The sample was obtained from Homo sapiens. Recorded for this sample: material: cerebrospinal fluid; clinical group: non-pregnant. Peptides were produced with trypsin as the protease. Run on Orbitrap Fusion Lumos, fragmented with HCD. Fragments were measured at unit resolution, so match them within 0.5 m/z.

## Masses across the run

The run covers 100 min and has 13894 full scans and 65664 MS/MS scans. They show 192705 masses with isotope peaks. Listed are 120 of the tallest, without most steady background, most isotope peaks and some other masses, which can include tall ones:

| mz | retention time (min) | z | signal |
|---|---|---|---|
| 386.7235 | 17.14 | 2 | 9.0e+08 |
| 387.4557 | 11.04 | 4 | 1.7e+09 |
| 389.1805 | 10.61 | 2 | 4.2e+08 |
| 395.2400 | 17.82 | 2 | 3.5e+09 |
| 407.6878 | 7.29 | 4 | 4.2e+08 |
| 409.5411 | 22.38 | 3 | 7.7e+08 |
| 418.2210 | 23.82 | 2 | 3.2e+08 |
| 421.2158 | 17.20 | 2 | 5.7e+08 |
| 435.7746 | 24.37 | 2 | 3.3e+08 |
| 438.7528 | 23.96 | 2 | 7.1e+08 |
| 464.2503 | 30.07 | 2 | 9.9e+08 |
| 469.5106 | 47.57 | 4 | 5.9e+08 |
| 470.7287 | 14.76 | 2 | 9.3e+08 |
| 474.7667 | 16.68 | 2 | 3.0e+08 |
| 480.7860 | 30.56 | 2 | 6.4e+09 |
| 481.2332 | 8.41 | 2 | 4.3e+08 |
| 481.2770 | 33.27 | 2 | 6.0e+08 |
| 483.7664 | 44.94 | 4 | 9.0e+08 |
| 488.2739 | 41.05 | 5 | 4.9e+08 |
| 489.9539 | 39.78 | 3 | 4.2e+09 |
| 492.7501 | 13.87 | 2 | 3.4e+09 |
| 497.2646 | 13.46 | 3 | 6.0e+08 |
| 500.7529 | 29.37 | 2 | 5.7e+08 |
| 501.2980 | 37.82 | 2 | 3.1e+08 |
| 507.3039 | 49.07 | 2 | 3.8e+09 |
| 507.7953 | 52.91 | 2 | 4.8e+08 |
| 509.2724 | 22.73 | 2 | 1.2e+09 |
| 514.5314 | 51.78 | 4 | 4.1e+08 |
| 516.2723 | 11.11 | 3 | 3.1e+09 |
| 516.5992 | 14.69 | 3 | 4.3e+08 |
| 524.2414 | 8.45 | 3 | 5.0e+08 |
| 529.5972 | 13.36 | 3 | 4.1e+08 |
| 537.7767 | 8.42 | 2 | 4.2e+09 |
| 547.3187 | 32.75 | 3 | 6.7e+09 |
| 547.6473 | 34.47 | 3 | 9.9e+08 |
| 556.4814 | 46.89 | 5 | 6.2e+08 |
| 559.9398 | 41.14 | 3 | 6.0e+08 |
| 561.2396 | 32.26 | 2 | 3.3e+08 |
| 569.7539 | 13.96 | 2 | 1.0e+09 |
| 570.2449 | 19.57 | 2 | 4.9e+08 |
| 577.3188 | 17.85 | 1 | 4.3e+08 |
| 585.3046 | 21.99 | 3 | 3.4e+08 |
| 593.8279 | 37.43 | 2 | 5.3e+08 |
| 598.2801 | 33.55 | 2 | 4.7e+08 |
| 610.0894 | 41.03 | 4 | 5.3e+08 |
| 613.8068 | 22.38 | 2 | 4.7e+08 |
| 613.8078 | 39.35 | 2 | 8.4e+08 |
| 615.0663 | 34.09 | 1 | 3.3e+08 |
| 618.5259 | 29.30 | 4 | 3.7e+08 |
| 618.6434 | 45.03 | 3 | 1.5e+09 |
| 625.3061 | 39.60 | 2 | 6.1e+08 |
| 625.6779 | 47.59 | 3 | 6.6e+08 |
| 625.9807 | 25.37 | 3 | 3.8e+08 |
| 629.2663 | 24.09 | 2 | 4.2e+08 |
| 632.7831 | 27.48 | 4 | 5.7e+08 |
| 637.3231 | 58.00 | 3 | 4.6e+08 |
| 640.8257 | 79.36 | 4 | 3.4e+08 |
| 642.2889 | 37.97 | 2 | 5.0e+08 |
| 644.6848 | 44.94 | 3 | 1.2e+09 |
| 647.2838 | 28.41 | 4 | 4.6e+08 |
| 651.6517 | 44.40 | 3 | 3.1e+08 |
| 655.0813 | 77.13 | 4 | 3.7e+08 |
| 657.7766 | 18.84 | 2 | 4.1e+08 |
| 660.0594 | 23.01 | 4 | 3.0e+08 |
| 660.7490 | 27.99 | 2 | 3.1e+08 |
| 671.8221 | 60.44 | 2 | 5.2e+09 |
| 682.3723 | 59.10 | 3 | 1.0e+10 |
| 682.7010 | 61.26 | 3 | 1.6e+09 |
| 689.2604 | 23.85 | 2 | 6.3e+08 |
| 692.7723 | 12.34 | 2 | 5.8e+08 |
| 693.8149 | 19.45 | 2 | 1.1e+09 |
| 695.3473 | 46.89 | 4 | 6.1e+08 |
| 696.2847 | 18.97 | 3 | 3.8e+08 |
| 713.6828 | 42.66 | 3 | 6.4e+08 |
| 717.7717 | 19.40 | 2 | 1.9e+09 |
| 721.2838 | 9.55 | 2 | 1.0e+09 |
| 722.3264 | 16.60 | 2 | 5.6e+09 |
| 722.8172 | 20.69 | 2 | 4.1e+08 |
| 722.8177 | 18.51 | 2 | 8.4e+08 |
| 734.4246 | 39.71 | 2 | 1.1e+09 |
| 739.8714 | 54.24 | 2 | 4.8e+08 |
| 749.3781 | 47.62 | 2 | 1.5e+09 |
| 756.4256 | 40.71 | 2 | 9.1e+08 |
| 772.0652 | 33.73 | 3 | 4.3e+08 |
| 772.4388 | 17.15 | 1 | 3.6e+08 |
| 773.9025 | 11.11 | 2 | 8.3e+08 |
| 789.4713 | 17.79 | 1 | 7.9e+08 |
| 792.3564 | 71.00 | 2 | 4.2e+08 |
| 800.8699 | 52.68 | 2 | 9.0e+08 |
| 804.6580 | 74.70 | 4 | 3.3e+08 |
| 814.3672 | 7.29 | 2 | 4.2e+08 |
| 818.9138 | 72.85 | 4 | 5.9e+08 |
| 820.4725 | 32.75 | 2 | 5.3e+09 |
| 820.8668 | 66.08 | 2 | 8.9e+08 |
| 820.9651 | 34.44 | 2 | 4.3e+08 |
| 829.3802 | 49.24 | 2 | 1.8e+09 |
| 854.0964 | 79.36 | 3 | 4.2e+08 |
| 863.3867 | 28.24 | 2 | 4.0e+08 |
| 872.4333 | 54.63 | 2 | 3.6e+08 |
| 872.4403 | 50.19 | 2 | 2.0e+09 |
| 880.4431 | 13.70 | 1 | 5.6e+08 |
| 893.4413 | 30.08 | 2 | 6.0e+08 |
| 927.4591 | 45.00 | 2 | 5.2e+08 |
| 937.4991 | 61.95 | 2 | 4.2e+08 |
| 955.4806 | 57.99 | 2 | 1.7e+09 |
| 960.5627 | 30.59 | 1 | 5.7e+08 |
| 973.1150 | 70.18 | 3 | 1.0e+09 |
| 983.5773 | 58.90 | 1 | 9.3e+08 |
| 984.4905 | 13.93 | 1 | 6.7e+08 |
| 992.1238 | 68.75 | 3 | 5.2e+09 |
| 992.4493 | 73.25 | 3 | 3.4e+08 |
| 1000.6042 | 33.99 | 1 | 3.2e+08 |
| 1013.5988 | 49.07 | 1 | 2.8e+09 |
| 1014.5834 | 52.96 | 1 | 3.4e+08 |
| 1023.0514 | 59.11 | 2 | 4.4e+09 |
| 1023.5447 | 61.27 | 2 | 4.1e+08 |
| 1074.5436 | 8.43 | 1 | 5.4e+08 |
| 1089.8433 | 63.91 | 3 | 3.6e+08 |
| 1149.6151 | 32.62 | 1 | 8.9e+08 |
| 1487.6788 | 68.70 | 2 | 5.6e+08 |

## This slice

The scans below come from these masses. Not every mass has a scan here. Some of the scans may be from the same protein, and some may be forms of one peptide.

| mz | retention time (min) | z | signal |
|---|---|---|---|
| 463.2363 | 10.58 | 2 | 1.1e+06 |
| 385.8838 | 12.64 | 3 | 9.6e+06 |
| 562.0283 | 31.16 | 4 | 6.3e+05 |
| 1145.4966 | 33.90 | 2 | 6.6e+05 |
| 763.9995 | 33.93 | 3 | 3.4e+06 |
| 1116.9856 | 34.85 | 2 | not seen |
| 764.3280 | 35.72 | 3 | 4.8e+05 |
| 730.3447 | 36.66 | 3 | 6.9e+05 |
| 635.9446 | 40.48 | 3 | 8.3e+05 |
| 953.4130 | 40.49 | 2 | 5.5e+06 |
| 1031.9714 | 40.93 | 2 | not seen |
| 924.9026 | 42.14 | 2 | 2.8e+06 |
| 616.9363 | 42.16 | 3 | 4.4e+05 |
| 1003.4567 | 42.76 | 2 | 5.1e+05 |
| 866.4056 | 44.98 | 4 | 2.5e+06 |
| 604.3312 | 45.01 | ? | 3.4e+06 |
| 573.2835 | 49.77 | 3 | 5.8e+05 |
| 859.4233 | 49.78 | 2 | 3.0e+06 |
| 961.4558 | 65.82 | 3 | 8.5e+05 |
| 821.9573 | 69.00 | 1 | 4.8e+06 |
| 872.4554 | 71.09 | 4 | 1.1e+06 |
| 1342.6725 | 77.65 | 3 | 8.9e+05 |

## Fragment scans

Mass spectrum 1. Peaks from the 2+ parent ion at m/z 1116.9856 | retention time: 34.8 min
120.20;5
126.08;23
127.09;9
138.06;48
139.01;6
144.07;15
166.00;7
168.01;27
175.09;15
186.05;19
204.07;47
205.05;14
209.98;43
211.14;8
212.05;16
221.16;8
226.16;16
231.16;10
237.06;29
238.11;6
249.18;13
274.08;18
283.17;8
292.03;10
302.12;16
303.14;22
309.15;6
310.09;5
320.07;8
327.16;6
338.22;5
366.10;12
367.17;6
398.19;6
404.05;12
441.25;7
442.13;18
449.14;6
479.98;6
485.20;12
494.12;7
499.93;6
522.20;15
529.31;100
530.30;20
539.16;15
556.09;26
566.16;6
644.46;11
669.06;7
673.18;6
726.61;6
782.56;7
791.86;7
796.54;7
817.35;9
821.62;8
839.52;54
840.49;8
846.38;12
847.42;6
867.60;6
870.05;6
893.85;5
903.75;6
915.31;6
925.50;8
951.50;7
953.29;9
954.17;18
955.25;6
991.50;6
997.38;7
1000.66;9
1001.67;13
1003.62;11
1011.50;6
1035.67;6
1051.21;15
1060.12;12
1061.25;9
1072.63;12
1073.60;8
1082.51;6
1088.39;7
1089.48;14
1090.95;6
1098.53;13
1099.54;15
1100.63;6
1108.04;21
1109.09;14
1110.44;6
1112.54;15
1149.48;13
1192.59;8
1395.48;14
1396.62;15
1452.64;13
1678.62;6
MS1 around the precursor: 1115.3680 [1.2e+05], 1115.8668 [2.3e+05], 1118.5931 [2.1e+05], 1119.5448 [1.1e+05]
Ion assignments: 175.09 -> y1 +R; 303.14 -> y2 +K; 529.31 -> y4 +PE; 644.46 -> y5 +D; 846.38 -> y7 +TT; 1112.54 -> y9 +CY; 1395.48 -> y11 +PW; 1452.64 -> y12 +G; 839.52 -> y14++ +PQ; 954.17 -> y16++ +ND; 1011.50 -> y17++ +D; 1060.12 -> y18++ +P; 212.05 -> b2 +NP; 327.16 -> b3 +D; 441.25 -> b4 +N; 556.09 -> b5 +D; 991.50 -> y8-H2O; 309.15 -> b3-H2O; 539.16 -> b5-NH3; 1108.04 -> p-H2O++; 530.30 -> y4 13C; 847.42 -> y7 13C; 1396.62 -> y11 13C
Ranked matches:
  NPDNDPQGPWCYTTDPEKR 99%

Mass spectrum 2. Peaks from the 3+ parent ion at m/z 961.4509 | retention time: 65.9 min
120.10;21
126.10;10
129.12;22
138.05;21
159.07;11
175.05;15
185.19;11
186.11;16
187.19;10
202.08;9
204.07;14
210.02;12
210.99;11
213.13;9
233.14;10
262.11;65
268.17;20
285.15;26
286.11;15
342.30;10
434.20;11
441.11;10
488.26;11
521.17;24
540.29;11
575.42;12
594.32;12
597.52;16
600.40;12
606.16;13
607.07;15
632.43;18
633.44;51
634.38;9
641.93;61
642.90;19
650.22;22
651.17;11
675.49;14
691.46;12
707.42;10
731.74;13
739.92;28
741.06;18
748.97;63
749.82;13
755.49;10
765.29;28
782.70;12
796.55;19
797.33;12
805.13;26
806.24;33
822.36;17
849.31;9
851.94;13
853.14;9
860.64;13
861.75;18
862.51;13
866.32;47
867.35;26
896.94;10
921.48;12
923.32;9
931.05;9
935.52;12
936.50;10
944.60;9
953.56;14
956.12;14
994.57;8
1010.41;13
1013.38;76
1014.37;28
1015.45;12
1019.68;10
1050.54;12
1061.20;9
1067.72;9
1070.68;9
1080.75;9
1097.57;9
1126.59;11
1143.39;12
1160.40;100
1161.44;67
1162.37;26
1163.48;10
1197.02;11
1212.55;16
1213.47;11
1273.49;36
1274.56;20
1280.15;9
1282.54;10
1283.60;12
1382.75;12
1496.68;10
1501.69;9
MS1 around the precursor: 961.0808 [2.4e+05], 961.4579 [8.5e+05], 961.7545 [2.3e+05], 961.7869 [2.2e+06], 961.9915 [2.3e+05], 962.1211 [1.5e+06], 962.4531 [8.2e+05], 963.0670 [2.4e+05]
Ion assignments: 175.05 -> y1 +R; 262.11 -> y2 +S; 434.20 -> y4 +GD; 521.17 -> y5 +S; 650.22 -> y6 +E; 765.29 -> y7 +D; 866.32 -> y8 +T; 1013.38 -> y9 +F; 1160.40 -> y10 +F; 1273.49 -> y11 +L; 1501.69 -> y13 +DL; 285.15 -> b2 +QR; 594.32 -> b5 +PPD; 707.42 -> b6 +L; 822.36 -> b7 +D; 1010.41 -> b9 +TS; 1097.57 -> b10 +S; 1282.54 -> b12 +NA; 641.93 -> b12++; 691.46 -> b13++ +V; 1496.68 -> b14 +D; 748.97 -> b14++; 935.52 -> b17++ +LLF; 849.31 -> y8-NH3; 1143.39 -> y10-NH3; 739.92 -> b14-H2O++; 120.10 -> imm. F; 651.17 -> y6 13C; 867.35 -> y8 13C; 1014.37 -> y9 13C; 1161.44 -> y10 13C; 1274.56 -> y11 13C
Ranked matches:
  QRPPDLDTSSNAVDLLFFTDESGDSR 99%

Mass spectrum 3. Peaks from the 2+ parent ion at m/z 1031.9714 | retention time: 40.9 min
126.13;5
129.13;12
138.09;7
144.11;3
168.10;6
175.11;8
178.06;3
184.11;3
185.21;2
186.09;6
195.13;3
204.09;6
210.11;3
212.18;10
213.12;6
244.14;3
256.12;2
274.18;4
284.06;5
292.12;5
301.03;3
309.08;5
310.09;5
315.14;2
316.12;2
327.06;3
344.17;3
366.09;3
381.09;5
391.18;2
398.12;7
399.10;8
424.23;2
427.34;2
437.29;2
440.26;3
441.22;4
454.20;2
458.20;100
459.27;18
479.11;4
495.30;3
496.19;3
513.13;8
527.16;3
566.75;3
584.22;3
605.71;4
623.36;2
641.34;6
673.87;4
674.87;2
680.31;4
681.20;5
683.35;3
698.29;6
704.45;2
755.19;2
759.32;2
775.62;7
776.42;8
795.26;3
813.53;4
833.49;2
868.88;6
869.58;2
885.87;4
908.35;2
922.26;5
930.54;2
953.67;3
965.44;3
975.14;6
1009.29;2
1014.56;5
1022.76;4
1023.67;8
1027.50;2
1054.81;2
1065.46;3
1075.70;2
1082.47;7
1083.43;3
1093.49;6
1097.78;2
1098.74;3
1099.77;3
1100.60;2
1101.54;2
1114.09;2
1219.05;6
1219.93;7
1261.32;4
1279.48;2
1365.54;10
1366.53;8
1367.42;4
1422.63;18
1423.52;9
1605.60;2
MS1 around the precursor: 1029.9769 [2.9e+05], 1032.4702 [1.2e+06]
Ion assignments: 175.11 -> y1 +R; 274.18 -> y2 +V; 458.20 -> y4 +PS; 1082.47 -> y9; 1365.54 -> y11 +PW; 1422.63 -> y12 +G; 868.88 -> y15++ +ADK; 212.18 -> b2 +NP; 327.06 -> b3 +D; 398.12 -> b4 +A; 513.13 -> b5 +D; 641.34 -> b6 +K; 698.29 -> b7 +G; 795.26 -> b8 +P; 1605.60 -> b14; 256.12 -> y2-H2O; 344.17 -> y3-NH3; 440.26 -> y4-H2O; 441.22 -> y4-NH3; 1065.46 -> y9-NH3; 195.13 -> b2-NH3; 309.08 -> b3-H2O; 310.09 -> b3-NH3; 381.09 -> b4-NH3; 496.19 -> b5-NH3; 623.36 -> b6-H2O; 680.31 -> b7-H2O; 681.20 -> b7-NH3; 184.11 -> a2; 1023.67 -> p-NH3++; 459.27 -> y4 13C; 1083.43 -> y9 13C; 1366.53 -> y11 13C; 1423.52 -> y12 13C
Ranked matches:
  NPDADKGPWC[Carbamidomethyl]FTTDPSVR 99%

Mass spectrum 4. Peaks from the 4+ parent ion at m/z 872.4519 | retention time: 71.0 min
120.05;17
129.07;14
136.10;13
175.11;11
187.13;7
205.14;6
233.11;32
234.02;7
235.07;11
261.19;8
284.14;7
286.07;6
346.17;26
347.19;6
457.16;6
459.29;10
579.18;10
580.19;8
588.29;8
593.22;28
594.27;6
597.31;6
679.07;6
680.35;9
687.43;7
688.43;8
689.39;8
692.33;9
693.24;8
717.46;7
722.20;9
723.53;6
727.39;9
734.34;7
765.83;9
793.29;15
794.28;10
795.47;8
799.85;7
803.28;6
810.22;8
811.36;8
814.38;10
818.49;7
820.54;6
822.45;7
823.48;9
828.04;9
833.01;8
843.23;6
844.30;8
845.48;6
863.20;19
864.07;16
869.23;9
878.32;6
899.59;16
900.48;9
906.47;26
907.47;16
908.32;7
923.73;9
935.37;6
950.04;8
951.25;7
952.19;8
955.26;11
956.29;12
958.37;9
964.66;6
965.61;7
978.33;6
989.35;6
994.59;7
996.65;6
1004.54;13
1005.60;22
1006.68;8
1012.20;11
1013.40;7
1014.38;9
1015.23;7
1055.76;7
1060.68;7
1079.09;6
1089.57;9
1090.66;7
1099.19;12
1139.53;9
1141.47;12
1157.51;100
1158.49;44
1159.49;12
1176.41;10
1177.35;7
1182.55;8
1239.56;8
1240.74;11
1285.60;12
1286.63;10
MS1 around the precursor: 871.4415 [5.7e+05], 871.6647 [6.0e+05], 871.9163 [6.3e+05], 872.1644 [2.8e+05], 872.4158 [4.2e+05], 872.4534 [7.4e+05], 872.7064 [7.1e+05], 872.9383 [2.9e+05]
Ion assignments: 175.11 -> y1 +R; 593.22 -> y5; 692.33 -> y6 +V; 793.29 -> y7 +T; 906.47 -> y8 +I; 1005.60 -> y9 +V; 956.29 -> y17++; 1014.38 -> y27+++; 261.19 -> b2 +LF; 734.34 -> b7; 952.19 -> b17++; 1089.57 -> y10-NH3; 233.11 -> a2; 120.05 -> imm. F; 136.10 -> imm. Y; 594.27 -> y5 13C; 794.28 -> y7 13C; 1006.68 -> y9 13C; 1090.66 -> y10-NH3 13C
Ranked matches:
  LFGEVTSPLFPKPYPNN[Deamidated]FETTTVITVPTGYR 40%
  LFGEVTSPLFPKPYPN[Deamidated]NFETTTVITVPTGYR 35%
The site of the modification is ambiguous.

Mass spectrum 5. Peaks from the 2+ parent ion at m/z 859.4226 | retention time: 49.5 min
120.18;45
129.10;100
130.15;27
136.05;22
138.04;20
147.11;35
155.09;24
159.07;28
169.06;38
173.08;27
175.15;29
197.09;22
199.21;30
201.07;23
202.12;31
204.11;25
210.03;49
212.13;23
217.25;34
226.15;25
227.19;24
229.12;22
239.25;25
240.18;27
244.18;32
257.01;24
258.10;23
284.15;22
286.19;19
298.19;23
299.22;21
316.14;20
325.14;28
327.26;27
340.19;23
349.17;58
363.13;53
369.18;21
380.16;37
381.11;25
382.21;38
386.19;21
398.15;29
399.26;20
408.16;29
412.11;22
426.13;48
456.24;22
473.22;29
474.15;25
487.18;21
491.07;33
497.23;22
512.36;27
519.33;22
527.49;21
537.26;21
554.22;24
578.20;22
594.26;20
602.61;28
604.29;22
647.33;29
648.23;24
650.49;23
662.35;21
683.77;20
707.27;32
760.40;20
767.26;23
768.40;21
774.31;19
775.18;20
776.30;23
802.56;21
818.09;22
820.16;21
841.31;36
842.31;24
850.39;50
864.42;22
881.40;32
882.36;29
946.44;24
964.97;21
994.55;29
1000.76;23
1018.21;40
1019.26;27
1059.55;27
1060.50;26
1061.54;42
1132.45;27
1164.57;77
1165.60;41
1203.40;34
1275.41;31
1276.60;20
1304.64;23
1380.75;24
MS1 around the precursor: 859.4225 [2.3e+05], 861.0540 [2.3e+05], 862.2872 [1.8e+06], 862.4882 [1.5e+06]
Ion assignments: 363.13 -> y3 +KES; 491.07 -> y4 +Q; 767.26 -> y6 +FE; 881.40 -> y7 +N; 994.55 -> y8 +I; 1164.57 -> y10 +GI; 173.08 -> b2 +GD; 426.13 -> b5 +GPV; 554.22 -> b6 +Q; 473.22 -> y4-H2O; 155.09 -> b2-H2O; 408.16 -> b5-H2O; 537.26 -> b6-NH3; 594.26 -> b7-NH3; 707.27 -> b8-NH3; 202.12 -> a3; 398.15 -> a5; 850.39 -> p-H2O++; 120.18 -> imm. F; 1165.60 -> y10 13C
Ranked matches:
  GDGPVQGIINFEQKES 99%

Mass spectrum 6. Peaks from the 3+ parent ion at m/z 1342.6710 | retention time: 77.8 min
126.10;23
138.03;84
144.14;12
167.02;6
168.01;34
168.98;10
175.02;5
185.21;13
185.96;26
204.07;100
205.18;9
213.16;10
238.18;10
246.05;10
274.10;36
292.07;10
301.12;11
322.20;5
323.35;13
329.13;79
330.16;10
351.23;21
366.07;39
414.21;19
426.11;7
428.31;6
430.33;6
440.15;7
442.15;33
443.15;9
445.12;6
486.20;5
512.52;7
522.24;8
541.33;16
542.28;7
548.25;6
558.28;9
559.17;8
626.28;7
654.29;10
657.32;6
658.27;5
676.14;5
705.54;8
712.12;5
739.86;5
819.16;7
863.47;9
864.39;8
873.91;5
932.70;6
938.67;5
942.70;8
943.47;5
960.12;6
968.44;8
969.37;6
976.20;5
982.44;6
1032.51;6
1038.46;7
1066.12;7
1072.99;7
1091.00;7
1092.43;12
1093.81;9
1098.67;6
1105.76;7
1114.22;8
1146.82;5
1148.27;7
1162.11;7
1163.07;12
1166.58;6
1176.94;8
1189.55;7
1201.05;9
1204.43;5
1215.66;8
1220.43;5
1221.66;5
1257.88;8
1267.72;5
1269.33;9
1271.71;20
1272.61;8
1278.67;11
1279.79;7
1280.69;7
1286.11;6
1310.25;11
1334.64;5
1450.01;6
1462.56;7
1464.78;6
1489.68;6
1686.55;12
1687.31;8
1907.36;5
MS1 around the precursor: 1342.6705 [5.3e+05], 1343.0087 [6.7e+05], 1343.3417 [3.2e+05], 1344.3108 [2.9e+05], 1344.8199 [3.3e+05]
Ion assignments: 430.33 -> y4; 558.28 -> y6 +GA; 705.54 -> y7 +F; 863.47 -> y9 +GT; 1278.67 -> y13; 1686.55 -> y31++; 1271.71 -> y35+++; 213.16 -> b2 +VI; 654.29 -> b6; 292.07 -> b3-H2O; 1032.51 -> b10-NH3; 185.21 -> a2; 541.33 -> b5 or y6-NH3; 1092.43 -> y11 or y30+++; 1279.79 -> y13 13C
Ranked matches:
  VIPAC[Carbamidomethyl]LPSPNYVVADRTEC[Carbamidomethyl]FITGWGETQGTFGAGLLK picked at isotope +1 75%

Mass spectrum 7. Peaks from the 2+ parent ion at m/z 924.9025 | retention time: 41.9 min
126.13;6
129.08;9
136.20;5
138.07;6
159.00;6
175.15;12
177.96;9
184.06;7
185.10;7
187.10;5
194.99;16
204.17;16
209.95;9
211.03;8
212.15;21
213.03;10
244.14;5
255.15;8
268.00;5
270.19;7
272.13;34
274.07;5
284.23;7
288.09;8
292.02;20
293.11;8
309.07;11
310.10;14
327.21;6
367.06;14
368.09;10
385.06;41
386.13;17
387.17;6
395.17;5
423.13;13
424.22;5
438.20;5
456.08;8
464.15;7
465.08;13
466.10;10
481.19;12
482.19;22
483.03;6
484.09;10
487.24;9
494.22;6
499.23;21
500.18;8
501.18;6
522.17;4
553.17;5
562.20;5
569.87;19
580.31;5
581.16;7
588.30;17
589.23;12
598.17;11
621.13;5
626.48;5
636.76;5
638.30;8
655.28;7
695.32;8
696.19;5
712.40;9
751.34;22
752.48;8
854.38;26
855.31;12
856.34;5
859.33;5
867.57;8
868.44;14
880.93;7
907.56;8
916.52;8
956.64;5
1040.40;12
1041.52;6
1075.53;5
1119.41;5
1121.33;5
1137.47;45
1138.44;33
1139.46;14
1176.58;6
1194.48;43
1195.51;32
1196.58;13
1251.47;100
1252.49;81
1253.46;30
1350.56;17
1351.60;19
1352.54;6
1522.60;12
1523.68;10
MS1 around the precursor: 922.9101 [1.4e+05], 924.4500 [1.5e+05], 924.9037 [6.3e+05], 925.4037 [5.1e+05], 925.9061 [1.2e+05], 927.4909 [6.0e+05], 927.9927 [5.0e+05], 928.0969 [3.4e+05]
Ion assignments: 175.15 -> y1 +R; 272.13 -> y2 +P; 487.24 -> y4 +TN; 588.30 -> y5 +T; 751.34 -> y6 +Y; 854.38 -> y7 +C; 1040.40 -> y8 +W; 1137.47 -> y9 +P; 1194.48 -> y10 +G; 1251.47 -> y11 +G; 626.48 -> y11++; 1350.56 -> y12 +V; 1522.60 -> y14 +GD; 212.15 -> b2 +NP; 327.21 -> b3 +D; 499.23 -> b5 +GD; 598.17 -> b6 +V; 655.28 -> b7 +G; 712.40 -> b8 +G; 255.15 -> y2-NH3; 1119.41 -> y9-H2O; 1176.58 -> y10-H2O; 194.99 -> b2-NH3; 309.07 -> b3-H2O; 310.10 -> b3-NH3; 367.06 -> b4-NH3; 481.19 -> b5-H2O; 482.19 -> b5-NH3; 580.31 -> b6-H2O; 581.16 -> b6-NH3; 638.30 -> b7-NH3; 695.32 -> b8-NH3; 184.06 -> a2; 159.00 -> imm. W; 483.03 -> b5-NH3 13C; 500.18 -> b5 13C; 696.19 -> b8-NH3 13C; 752.48 -> y6 13C; 855.31 -> y7 13C; 1041.52 -> y8 13C; 1138.44 -> y9 13C; 1195.51 -> y10 13C; 1252.49 -> y11 13C; 1523.68 -> y14 13C
Ranked matches:
  NPDGDVGGPWCYTTNPR 99%

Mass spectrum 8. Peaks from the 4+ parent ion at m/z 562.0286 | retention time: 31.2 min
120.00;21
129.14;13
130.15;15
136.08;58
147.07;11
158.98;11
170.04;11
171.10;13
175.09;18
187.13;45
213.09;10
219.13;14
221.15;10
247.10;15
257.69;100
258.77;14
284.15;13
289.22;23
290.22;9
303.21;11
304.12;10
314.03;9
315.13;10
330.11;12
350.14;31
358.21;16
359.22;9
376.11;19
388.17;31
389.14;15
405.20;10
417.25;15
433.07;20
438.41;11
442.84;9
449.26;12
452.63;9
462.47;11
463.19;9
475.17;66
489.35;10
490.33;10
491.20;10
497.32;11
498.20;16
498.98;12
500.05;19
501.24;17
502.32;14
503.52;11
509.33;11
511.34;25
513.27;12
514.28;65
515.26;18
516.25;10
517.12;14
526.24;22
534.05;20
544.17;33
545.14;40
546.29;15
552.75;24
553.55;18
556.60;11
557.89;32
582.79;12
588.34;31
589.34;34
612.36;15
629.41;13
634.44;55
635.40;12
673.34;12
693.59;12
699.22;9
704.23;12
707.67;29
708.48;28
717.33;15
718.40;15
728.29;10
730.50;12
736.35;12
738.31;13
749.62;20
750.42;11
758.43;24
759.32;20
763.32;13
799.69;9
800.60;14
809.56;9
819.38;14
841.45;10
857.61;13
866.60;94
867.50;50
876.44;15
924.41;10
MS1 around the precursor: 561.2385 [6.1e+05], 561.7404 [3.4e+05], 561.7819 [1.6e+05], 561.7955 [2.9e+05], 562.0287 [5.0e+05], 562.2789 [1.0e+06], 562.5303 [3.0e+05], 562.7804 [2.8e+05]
Ion assignments: 175.09 -> y1 +R; 303.21 -> y2 +K; 417.25 -> y3 +N; 514.28 -> y4 +P; 257.69 -> y4++; 629.41 -> y5 +D; 730.50 -> y6 +T; 588.34 -> y14+++; 758.43 -> b12++; 866.60 -> b14++ +TD; 634.44 -> y10++ or b10++; 557.89 -> p-H2O++++; 120.00 -> imm. F; 158.98 -> imm. W; 515.26 -> y4 13C
Ranked matches:
  NPDRELRPWCFTTDPNKR 98%

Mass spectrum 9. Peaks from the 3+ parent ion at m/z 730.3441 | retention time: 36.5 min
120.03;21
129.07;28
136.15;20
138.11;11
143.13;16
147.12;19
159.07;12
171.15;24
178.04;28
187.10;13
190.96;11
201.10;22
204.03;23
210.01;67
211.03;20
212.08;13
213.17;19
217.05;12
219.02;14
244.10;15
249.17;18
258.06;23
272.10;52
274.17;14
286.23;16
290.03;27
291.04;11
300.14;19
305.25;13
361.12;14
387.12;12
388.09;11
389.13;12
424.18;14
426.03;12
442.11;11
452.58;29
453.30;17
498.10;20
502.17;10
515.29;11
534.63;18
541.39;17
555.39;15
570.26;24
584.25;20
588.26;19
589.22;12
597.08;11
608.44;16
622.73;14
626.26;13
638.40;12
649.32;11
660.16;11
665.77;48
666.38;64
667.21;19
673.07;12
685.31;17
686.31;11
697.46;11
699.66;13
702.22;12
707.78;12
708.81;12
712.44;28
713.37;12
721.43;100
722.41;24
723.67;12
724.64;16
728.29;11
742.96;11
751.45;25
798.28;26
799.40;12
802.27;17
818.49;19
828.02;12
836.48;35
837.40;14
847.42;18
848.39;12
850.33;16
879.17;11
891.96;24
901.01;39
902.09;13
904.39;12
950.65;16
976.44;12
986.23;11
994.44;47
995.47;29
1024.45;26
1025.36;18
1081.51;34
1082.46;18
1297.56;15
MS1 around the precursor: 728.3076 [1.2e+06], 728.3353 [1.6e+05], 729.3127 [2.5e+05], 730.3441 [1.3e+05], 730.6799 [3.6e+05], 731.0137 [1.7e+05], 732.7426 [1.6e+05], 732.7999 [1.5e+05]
Ion assignments: 147.12 -> y1 +K; 305.25 -> y3 +GT; 570.26 -> y5 +HQ; 685.31 -> y6 +D; 798.28 -> y7 +I; 994.44 -> y9 +PV; 1081.51 -> y10 +S; 541.39 -> y10++; 1297.56 -> y12 +SE; 649.32 -> y12++; 751.45 -> y14++ +CT; 836.48 -> y16++ +GI; 901.01 -> y17++ +E; 950.65 -> y18++ +V; 219.02 -> b2 +MS; 290.03 -> b3 +A; 389.13 -> b4 +V; 129.07 -> y1-H2O; 976.44 -> y9-H2O; 272.10 -> b3-H2O; 190.96 -> a2; 361.12 -> a4 or y10+++; 799.40 -> y7 13C; 995.47 -> y9 13C; 1082.46 -> y10 13C
Ranked matches:
  MSAVEGICTSESPVIDHQGTK 99%

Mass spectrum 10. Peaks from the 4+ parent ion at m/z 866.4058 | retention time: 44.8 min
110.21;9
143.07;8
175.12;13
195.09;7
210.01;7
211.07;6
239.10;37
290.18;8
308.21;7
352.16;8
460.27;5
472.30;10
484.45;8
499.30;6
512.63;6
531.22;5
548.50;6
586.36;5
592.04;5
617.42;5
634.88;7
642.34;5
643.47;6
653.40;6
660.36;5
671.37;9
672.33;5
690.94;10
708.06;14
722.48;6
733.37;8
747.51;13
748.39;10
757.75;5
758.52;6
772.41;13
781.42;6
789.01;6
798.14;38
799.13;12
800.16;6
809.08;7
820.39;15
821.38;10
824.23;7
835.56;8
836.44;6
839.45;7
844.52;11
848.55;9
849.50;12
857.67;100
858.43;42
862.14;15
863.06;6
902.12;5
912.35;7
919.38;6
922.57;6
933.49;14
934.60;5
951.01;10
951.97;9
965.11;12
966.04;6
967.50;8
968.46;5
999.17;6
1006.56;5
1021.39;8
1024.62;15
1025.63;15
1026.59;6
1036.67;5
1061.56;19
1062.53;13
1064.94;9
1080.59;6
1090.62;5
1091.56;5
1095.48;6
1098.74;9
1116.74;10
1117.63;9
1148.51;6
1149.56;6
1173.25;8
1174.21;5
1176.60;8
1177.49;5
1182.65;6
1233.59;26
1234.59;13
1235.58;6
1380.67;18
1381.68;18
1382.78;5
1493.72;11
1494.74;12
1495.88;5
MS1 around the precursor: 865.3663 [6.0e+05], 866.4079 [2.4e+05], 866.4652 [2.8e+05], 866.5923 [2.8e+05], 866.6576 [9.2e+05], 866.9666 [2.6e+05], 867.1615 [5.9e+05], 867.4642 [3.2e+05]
Ion assignments: 175.12 -> y1 +R; 472.30 -> y4 +PLS; 586.36 -> y5 +N; 733.37 -> y6 +F; 967.50 -> y8 +PH; 484.45 -> y8++; 1024.62 -> y9 +G; 1095.48 -> y10 +A; 1182.65 -> y11 +S; 642.34 -> y12++ +T; 722.48 -> y14++ +GC; 965.11 -> y27+++; 912.35 -> b9; 1148.51 -> b11 +HV; 643.47 -> b12++ +H; 708.06 -> b13++ +E; 781.42 -> b14++ +F; 1090.62 -> b21++; 1006.56 -> y9-H2O; 747.51 -> b8-H2O; 143.07 -> a2; 772.41 -> y22+++ or b14-H2O++; 862.14 -> p-H2O++++; 110.21 -> imm. H; 968.46 -> y8 13C
Ranked matches:
  GLTEGLHGFHVHEFGDNTAGCTSAGPHFNPLSR 99%

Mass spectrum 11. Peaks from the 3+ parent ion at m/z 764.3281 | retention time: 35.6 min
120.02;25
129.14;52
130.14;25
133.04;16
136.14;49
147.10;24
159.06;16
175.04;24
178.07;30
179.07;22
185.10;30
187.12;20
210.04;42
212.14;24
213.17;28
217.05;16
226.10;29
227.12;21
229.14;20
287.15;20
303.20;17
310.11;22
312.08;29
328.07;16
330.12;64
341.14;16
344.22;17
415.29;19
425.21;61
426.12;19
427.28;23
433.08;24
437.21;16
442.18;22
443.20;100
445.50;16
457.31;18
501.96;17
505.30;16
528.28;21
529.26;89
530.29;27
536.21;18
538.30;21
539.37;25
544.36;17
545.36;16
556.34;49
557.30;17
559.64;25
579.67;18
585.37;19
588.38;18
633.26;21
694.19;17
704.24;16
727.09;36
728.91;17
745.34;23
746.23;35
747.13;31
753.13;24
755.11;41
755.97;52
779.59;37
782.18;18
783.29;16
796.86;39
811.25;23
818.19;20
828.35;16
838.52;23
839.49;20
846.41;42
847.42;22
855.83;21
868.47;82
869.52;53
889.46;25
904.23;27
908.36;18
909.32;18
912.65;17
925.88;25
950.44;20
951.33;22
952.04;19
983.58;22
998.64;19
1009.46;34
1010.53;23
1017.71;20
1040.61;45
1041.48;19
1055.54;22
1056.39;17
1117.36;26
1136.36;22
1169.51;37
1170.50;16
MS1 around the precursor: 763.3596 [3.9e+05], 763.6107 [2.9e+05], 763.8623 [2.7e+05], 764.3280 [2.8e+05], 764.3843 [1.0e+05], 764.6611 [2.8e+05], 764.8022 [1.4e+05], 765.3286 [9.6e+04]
Against scan 1, this peptide measures about 58.01 Da heavier. Recurring here: scan 1's b2, y1, y2, y4 and y7. Shifted by that mass, divided by the ion's charge: scan 1's y14++ to 868.47, y17++ to 1040.61.
Ion assignments: 175.04 -> y1 +R; 303.20 -> y2 +K; 529.26 -> y4 +PE; 745.34 -> y6 +TD; 846.41 -> y7 +T; 1009.46 -> y8 +Y; 1169.51 -> y9 +C[Carbamidomethyl]; 585.37 -> y9++; 727.09 -> y11++ +PW; 755.11 -> y12++ +G; 868.47 -> y14++ +PQ[Deamidated]; 925.88 -> y15++ +D; 1040.61 -> y17++ +DN; 212.14 -> b2 +NP; 782.18 -> b7; 310.11 -> b3-NH3; 136.14 -> imm. Y; 159.06 -> imm. W; 530.29 -> y4 13C; 847.42 -> y7 13C; 1010.53 -> y8 13C; 1170.50 -> y9 13C
Ranked matches:
  NPDNDPQ[Deamidated]GPWC[Carbamidomethyl]YTTDPEKR 65%
  N[Deamidated]PDNDPQGPWC[Carbamidomethyl]YTTDPEKR 15%
  NPDN[Deamidated]DPQGPWC[Carbamidomethyl]YTTDPEKR 10%
The site of the modification is ambiguous.

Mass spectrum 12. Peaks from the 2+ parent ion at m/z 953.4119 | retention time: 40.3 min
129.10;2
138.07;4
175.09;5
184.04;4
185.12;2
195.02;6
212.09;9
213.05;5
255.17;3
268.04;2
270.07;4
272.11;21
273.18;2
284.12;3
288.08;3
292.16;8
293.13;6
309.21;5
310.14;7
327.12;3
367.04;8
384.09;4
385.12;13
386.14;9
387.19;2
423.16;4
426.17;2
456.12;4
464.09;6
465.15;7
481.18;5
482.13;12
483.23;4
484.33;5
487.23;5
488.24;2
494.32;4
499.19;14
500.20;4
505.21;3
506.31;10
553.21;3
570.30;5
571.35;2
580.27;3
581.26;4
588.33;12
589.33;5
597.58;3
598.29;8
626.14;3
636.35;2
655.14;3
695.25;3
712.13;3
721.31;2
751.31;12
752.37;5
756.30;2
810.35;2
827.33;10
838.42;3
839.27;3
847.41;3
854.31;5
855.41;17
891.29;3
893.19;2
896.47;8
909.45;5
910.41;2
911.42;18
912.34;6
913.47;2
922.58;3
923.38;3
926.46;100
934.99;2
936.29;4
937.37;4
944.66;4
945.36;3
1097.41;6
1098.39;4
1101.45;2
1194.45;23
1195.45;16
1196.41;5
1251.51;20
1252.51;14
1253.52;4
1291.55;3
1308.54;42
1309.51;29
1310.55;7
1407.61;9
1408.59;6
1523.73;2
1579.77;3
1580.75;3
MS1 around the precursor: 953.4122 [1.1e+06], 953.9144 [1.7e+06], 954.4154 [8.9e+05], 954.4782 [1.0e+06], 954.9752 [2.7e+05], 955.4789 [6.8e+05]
Compared with scan 7, this peptide measures about 57.02 Da heavier. Recurring here: that scan's b5, b6, b7, y1, y2, y4, y5 and y6. Moved by the same mass: that scan's y7 to 911.42, y8 to 1097.41, y9 to 1194.45, y10 to 1251.51, y11 to 1308.54.
Ion assignments: 175.09 -> y1 +R; 272.11 -> y2 +P; 386.14 -> y3 +N; 487.23 -> y4 +T; 588.33 -> y5 +T; 751.31 -> y6 +Y; 911.42 -> y7 +C[Carbamidomethyl]; 1097.41 -> y8 +W; 1194.45 -> y9 +P; 1251.51 -> y10 +G; 1308.54 -> y11 +G; 1407.61 -> y12 +V; 1579.77 -> y14 +GD; 896.47 -> y16++ +PD; 212.09 -> b2 +NP; 327.12 -> b3 +D; 384.09 -> b4 +G; 499.19 -> b5 +D; 598.29 -> b6 +V; 655.14 -> b7 +G; 255.17 -> y2-NH3; 1291.55 -> y11-NH3; 195.02 -> b2-NH3; 309.21 -> b3-H2O; 310.14 -> b3-NH3; 367.04 -> b4-NH3; 481.18 -> b5-H2O; 482.13 -> b5-NH3; 580.27 -> b6-H2O; 581.26 -> b6-NH3; 695.25 -> b8-NH3; 184.04 -> a2; 387.19 -> y3 13C; 483.23 -> b5-NH3 13C; 488.24 -> y4 13C; 500.20 -> b5 13C; 589.33 -> y5 13C; 752.37 -> y6 13C; 912.34 -> y7 13C; 1098.39 -> y8 13C; 1195.45 -> y9 13C; 1252.51 -> y10 13C; 1309.51 -> y11 13C; 1408.59 -> y12 13C; 1580.75 -> y14 13C
Ranked matches:
  NPDGDVGGPWC[Carbamidomethyl]YTTNPR 99%

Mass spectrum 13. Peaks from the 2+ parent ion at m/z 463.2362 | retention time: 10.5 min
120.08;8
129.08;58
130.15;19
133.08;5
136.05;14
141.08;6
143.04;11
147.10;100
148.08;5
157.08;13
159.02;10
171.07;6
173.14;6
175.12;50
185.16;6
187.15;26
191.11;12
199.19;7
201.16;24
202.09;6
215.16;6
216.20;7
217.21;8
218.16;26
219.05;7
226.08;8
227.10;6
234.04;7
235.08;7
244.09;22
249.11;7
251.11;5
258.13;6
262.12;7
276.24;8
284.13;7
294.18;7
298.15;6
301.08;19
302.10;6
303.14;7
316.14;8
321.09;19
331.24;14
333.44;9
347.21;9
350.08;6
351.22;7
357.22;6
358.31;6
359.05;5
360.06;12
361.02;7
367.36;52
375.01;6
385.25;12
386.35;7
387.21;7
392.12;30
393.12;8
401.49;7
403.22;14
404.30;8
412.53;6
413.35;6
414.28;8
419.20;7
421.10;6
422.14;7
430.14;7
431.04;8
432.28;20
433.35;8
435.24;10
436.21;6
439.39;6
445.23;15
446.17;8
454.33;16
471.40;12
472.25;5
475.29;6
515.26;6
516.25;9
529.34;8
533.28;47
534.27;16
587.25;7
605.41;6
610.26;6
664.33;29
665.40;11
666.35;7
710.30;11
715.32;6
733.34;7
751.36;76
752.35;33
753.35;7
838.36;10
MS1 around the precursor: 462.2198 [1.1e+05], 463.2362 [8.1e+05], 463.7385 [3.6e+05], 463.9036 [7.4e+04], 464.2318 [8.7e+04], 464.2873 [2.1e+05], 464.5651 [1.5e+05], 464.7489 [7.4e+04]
Ion assignments: 218.16 -> y2 +AK; 331.24 -> y3 +L; 432.28 -> y4 +T; 533.28 -> y5 +T; 664.33 -> y6 +M; 751.36 -> y7 +S; 838.36 -> y8 +S; 175.12 -> b2 +SS; 262.12 -> b3 +S; 129.08 -> y1-H2O; 201.16 -> y2-NH3; 414.28 -> y4-H2O; 515.26 -> y5-H2O; 516.25 -> y5-NH3; 733.34 -> y7-H2O; 367.36 -> y7-H2O++; 157.08 -> b2-H2O; 244.09 -> b3-H2O; 234.04 -> a3; 147.10 -> y1 or a2; 454.33 -> p-H2O++; 534.27 -> y5 13C; 665.40 -> y6 13C; 752.35 -> y7 13C
Ranked matches:
  SSSMTTLAK 99%

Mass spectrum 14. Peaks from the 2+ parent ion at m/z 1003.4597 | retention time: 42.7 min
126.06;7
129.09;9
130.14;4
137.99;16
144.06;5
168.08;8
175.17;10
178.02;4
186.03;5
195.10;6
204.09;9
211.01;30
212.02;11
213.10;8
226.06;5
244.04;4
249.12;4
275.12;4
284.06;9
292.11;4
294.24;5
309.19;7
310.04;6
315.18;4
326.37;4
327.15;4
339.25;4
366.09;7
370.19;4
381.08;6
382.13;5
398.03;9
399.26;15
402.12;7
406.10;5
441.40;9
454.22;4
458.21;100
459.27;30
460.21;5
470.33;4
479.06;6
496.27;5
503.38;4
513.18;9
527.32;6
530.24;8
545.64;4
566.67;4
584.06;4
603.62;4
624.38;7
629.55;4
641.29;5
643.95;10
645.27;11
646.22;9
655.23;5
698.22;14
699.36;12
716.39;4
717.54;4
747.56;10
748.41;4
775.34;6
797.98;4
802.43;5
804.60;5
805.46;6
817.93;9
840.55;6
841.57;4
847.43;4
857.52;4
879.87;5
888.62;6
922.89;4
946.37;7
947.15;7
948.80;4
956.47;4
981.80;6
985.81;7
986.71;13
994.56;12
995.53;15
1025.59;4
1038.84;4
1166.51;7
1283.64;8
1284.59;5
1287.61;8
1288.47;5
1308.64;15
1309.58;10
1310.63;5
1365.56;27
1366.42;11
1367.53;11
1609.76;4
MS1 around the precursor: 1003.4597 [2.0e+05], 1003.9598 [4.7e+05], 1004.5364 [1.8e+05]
Compared with scan 3, the neutral mass is about 57.02 Da lighter. Shared peaks include scan 3's b2, b3, b4, b5, b6, b7, y1 and y4. Shifted by that mass: that scan's y11 to 1308.64, y12 to 1365.56.
Ion assignments: 175.17 -> y1 +R; 458.21 -> y4 +PSV; 775.34 -> y7 +TTD; 1308.64 -> y11; 1365.56 -> y12 +G; 747.56 -> y13++ +K; 946.37 -> y17++; 212.02 -> b2 +NP; 327.15 -> b3 +D; 398.03 -> b4 +A; 513.18 -> b5 +D; 641.29 -> b6 +K; 698.22 -> b7 +G; 195.10 -> b2-NH3; 309.19 -> b3-H2O; 381.08 -> b4-NH3; 370.19 -> a4; 994.56 -> p-H2O++; 459.27 -> y4 13C; 1309.58 -> y11 13C; 1366.42 -> y12 13C
Ranked matches:
  NPDADKGPWCFTTDPSVR 99%

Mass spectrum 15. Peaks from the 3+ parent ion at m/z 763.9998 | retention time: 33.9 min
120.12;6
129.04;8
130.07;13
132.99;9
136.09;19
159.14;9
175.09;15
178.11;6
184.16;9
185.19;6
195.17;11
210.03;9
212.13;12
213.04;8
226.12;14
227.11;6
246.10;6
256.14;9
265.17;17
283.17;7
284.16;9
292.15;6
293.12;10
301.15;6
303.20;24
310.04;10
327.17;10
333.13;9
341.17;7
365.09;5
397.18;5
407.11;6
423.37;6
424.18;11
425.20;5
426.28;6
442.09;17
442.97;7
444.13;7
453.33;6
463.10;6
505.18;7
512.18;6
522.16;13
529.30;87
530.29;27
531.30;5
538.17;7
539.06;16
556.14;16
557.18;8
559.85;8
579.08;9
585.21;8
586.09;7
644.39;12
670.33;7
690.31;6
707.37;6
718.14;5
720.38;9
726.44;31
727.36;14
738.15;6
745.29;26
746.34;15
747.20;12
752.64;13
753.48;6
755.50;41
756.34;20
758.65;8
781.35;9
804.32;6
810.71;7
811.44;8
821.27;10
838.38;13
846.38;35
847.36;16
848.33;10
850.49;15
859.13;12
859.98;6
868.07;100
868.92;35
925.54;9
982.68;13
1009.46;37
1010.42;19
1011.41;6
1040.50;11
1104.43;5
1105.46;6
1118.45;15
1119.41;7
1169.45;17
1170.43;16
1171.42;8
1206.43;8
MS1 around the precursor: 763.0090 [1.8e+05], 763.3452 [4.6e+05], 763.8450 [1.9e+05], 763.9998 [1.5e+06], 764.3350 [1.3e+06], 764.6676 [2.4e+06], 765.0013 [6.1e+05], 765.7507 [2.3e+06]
Compared with scan 1, this peptide measures about 57.02 Da heavier. The peaks in common include that scan's b2, b3, b5, y1, y2, y4, y5 and y7. Moved by the same mass, divided by the ion's charge: that scan's y9 to 1169.45, y14++ to 868.07, y16++ to 982.68.
Ion assignments: 175.09 -> y1 +R; 303.20 -> y2 +K; 529.30 -> y4 +PE; 265.17 -> y4++; 644.39 -> y5 +D; 745.29 -> y6 +T; 846.38 -> y7 +T; 1009.46 -> y8 +Y; 505.18 -> y8++; 1169.45 -> y9 +C[Carbamidomethyl]; 585.21 -> y9++; 755.50 -> y12++ +GPW; 868.07 -> y14++ +PQ; 579.08 -> y14+++; 925.54 -> y15++ +D; 982.68 -> y16++ +N; 212.13 -> b2 +NP; 327.17 -> b3 +D; 556.14 -> b5 +ND; 781.35 -> b7 +PQ; 838.38 -> b8 +G; 310.04 -> b3-NH3; 538.17 -> b5-H2O; 821.27 -> b8-NH3; 1104.43 -> b10-NH3; 184.16 -> a2; 424.18 -> b4-NH3 or y7++; 726.44 -> y18+++ or y11++; 136.09 -> imm. Y; 159.14 -> imm. W; 530.29 -> y4 13C; 557.18 -> b5 13C; 746.34 -> y6 13C; 847.36 -> y7 13C; 1010.42 -> y8 13C; 1170.43 -> y9 13C
Ranked matches:
  NPDNDPQGPWC[Carbamidomethyl]YTTDPEKR 99%

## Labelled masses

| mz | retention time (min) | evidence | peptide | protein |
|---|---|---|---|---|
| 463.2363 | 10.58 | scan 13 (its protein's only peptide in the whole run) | SSSMTTLAK | KIAA1549L (rests on one peptide) |
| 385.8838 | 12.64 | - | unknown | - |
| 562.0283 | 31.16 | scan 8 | NPDRELRPWCFTTDPNKR | PLG |
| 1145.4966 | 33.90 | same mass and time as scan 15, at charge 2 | NPDNDPQGPWC[Carbamidomethyl]YTTDPEKR | PLG |
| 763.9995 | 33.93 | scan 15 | NPDNDPQGPWC[Carbamidomethyl]YTTDPEKR | PLG |
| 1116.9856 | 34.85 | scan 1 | NPDNDPQGPWCYTTDPEKR | PLG |
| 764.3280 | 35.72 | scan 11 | NPDNDPQ[Deamidated]GPWC[Carbamidomethyl]YTTDPEKR (site uncertain) | PLG |
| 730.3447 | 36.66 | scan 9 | MSAVEGICTSESPVIDHQGTK | C5 |
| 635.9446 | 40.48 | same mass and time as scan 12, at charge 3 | NPDGDVGGPWC[Carbamidomethyl]YTTNPR | PLG |
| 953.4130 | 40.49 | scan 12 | NPDGDVGGPWC[Carbamidomethyl]YTTNPR | PLG |
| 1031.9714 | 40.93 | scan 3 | NPDADKGPWC[Carbamidomethyl]FTTDPSVR | PLG |
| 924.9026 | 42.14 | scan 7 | NPDGDVGGPWCYTTNPR | PLG |
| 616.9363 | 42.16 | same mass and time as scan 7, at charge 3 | NPDGDVGGPWCYTTNPR | PLG |
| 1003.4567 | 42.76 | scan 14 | NPDADKGPWCFTTDPSVR | PLG |
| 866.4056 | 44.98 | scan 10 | GLTEGLHGFHVHEFGDNTAGCTSAGPHFNPLSR | SOD1 |
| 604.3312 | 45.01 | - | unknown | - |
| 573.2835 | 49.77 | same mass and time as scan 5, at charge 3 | GDGPVQGIINFEQKES | SOD1 |
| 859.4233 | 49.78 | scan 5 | GDGPVQGIINFEQKES | SOD1 |
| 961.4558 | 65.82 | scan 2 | QRPPDLDTSSNAVDLLFFTDESGDSR | C1R |
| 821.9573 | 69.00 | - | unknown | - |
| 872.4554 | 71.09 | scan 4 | LFGEVTSPLFPKPYPNN[Deamidated]FETTTVITVPTGYR (only a guess) | C1R, if the peptide is right |
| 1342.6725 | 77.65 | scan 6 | VIPAC[Carbamidomethyl]LPSPNYVVADRTEC[Carbamidomethyl]FITGWGETQGTFGAGLLK picked at isotope +1 (uncertain) | PLG, if the peptide is right |

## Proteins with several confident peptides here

- Scans 1, 3, 7, 8, 11, 12, 14 and 15: 4 peptides of Plasminogen (PLG, P00747). These scans cover residues 154-172, 236-253, 428-445 and 533-549 of its 810 residues. Scan 6 may belong here too.
- Scans 5 and 10: 2 peptides of Superoxide dismutase [Cu-Zn] (SOD1, P00441). These scans cover residues 11-26 and 38-70 of its 154 residues.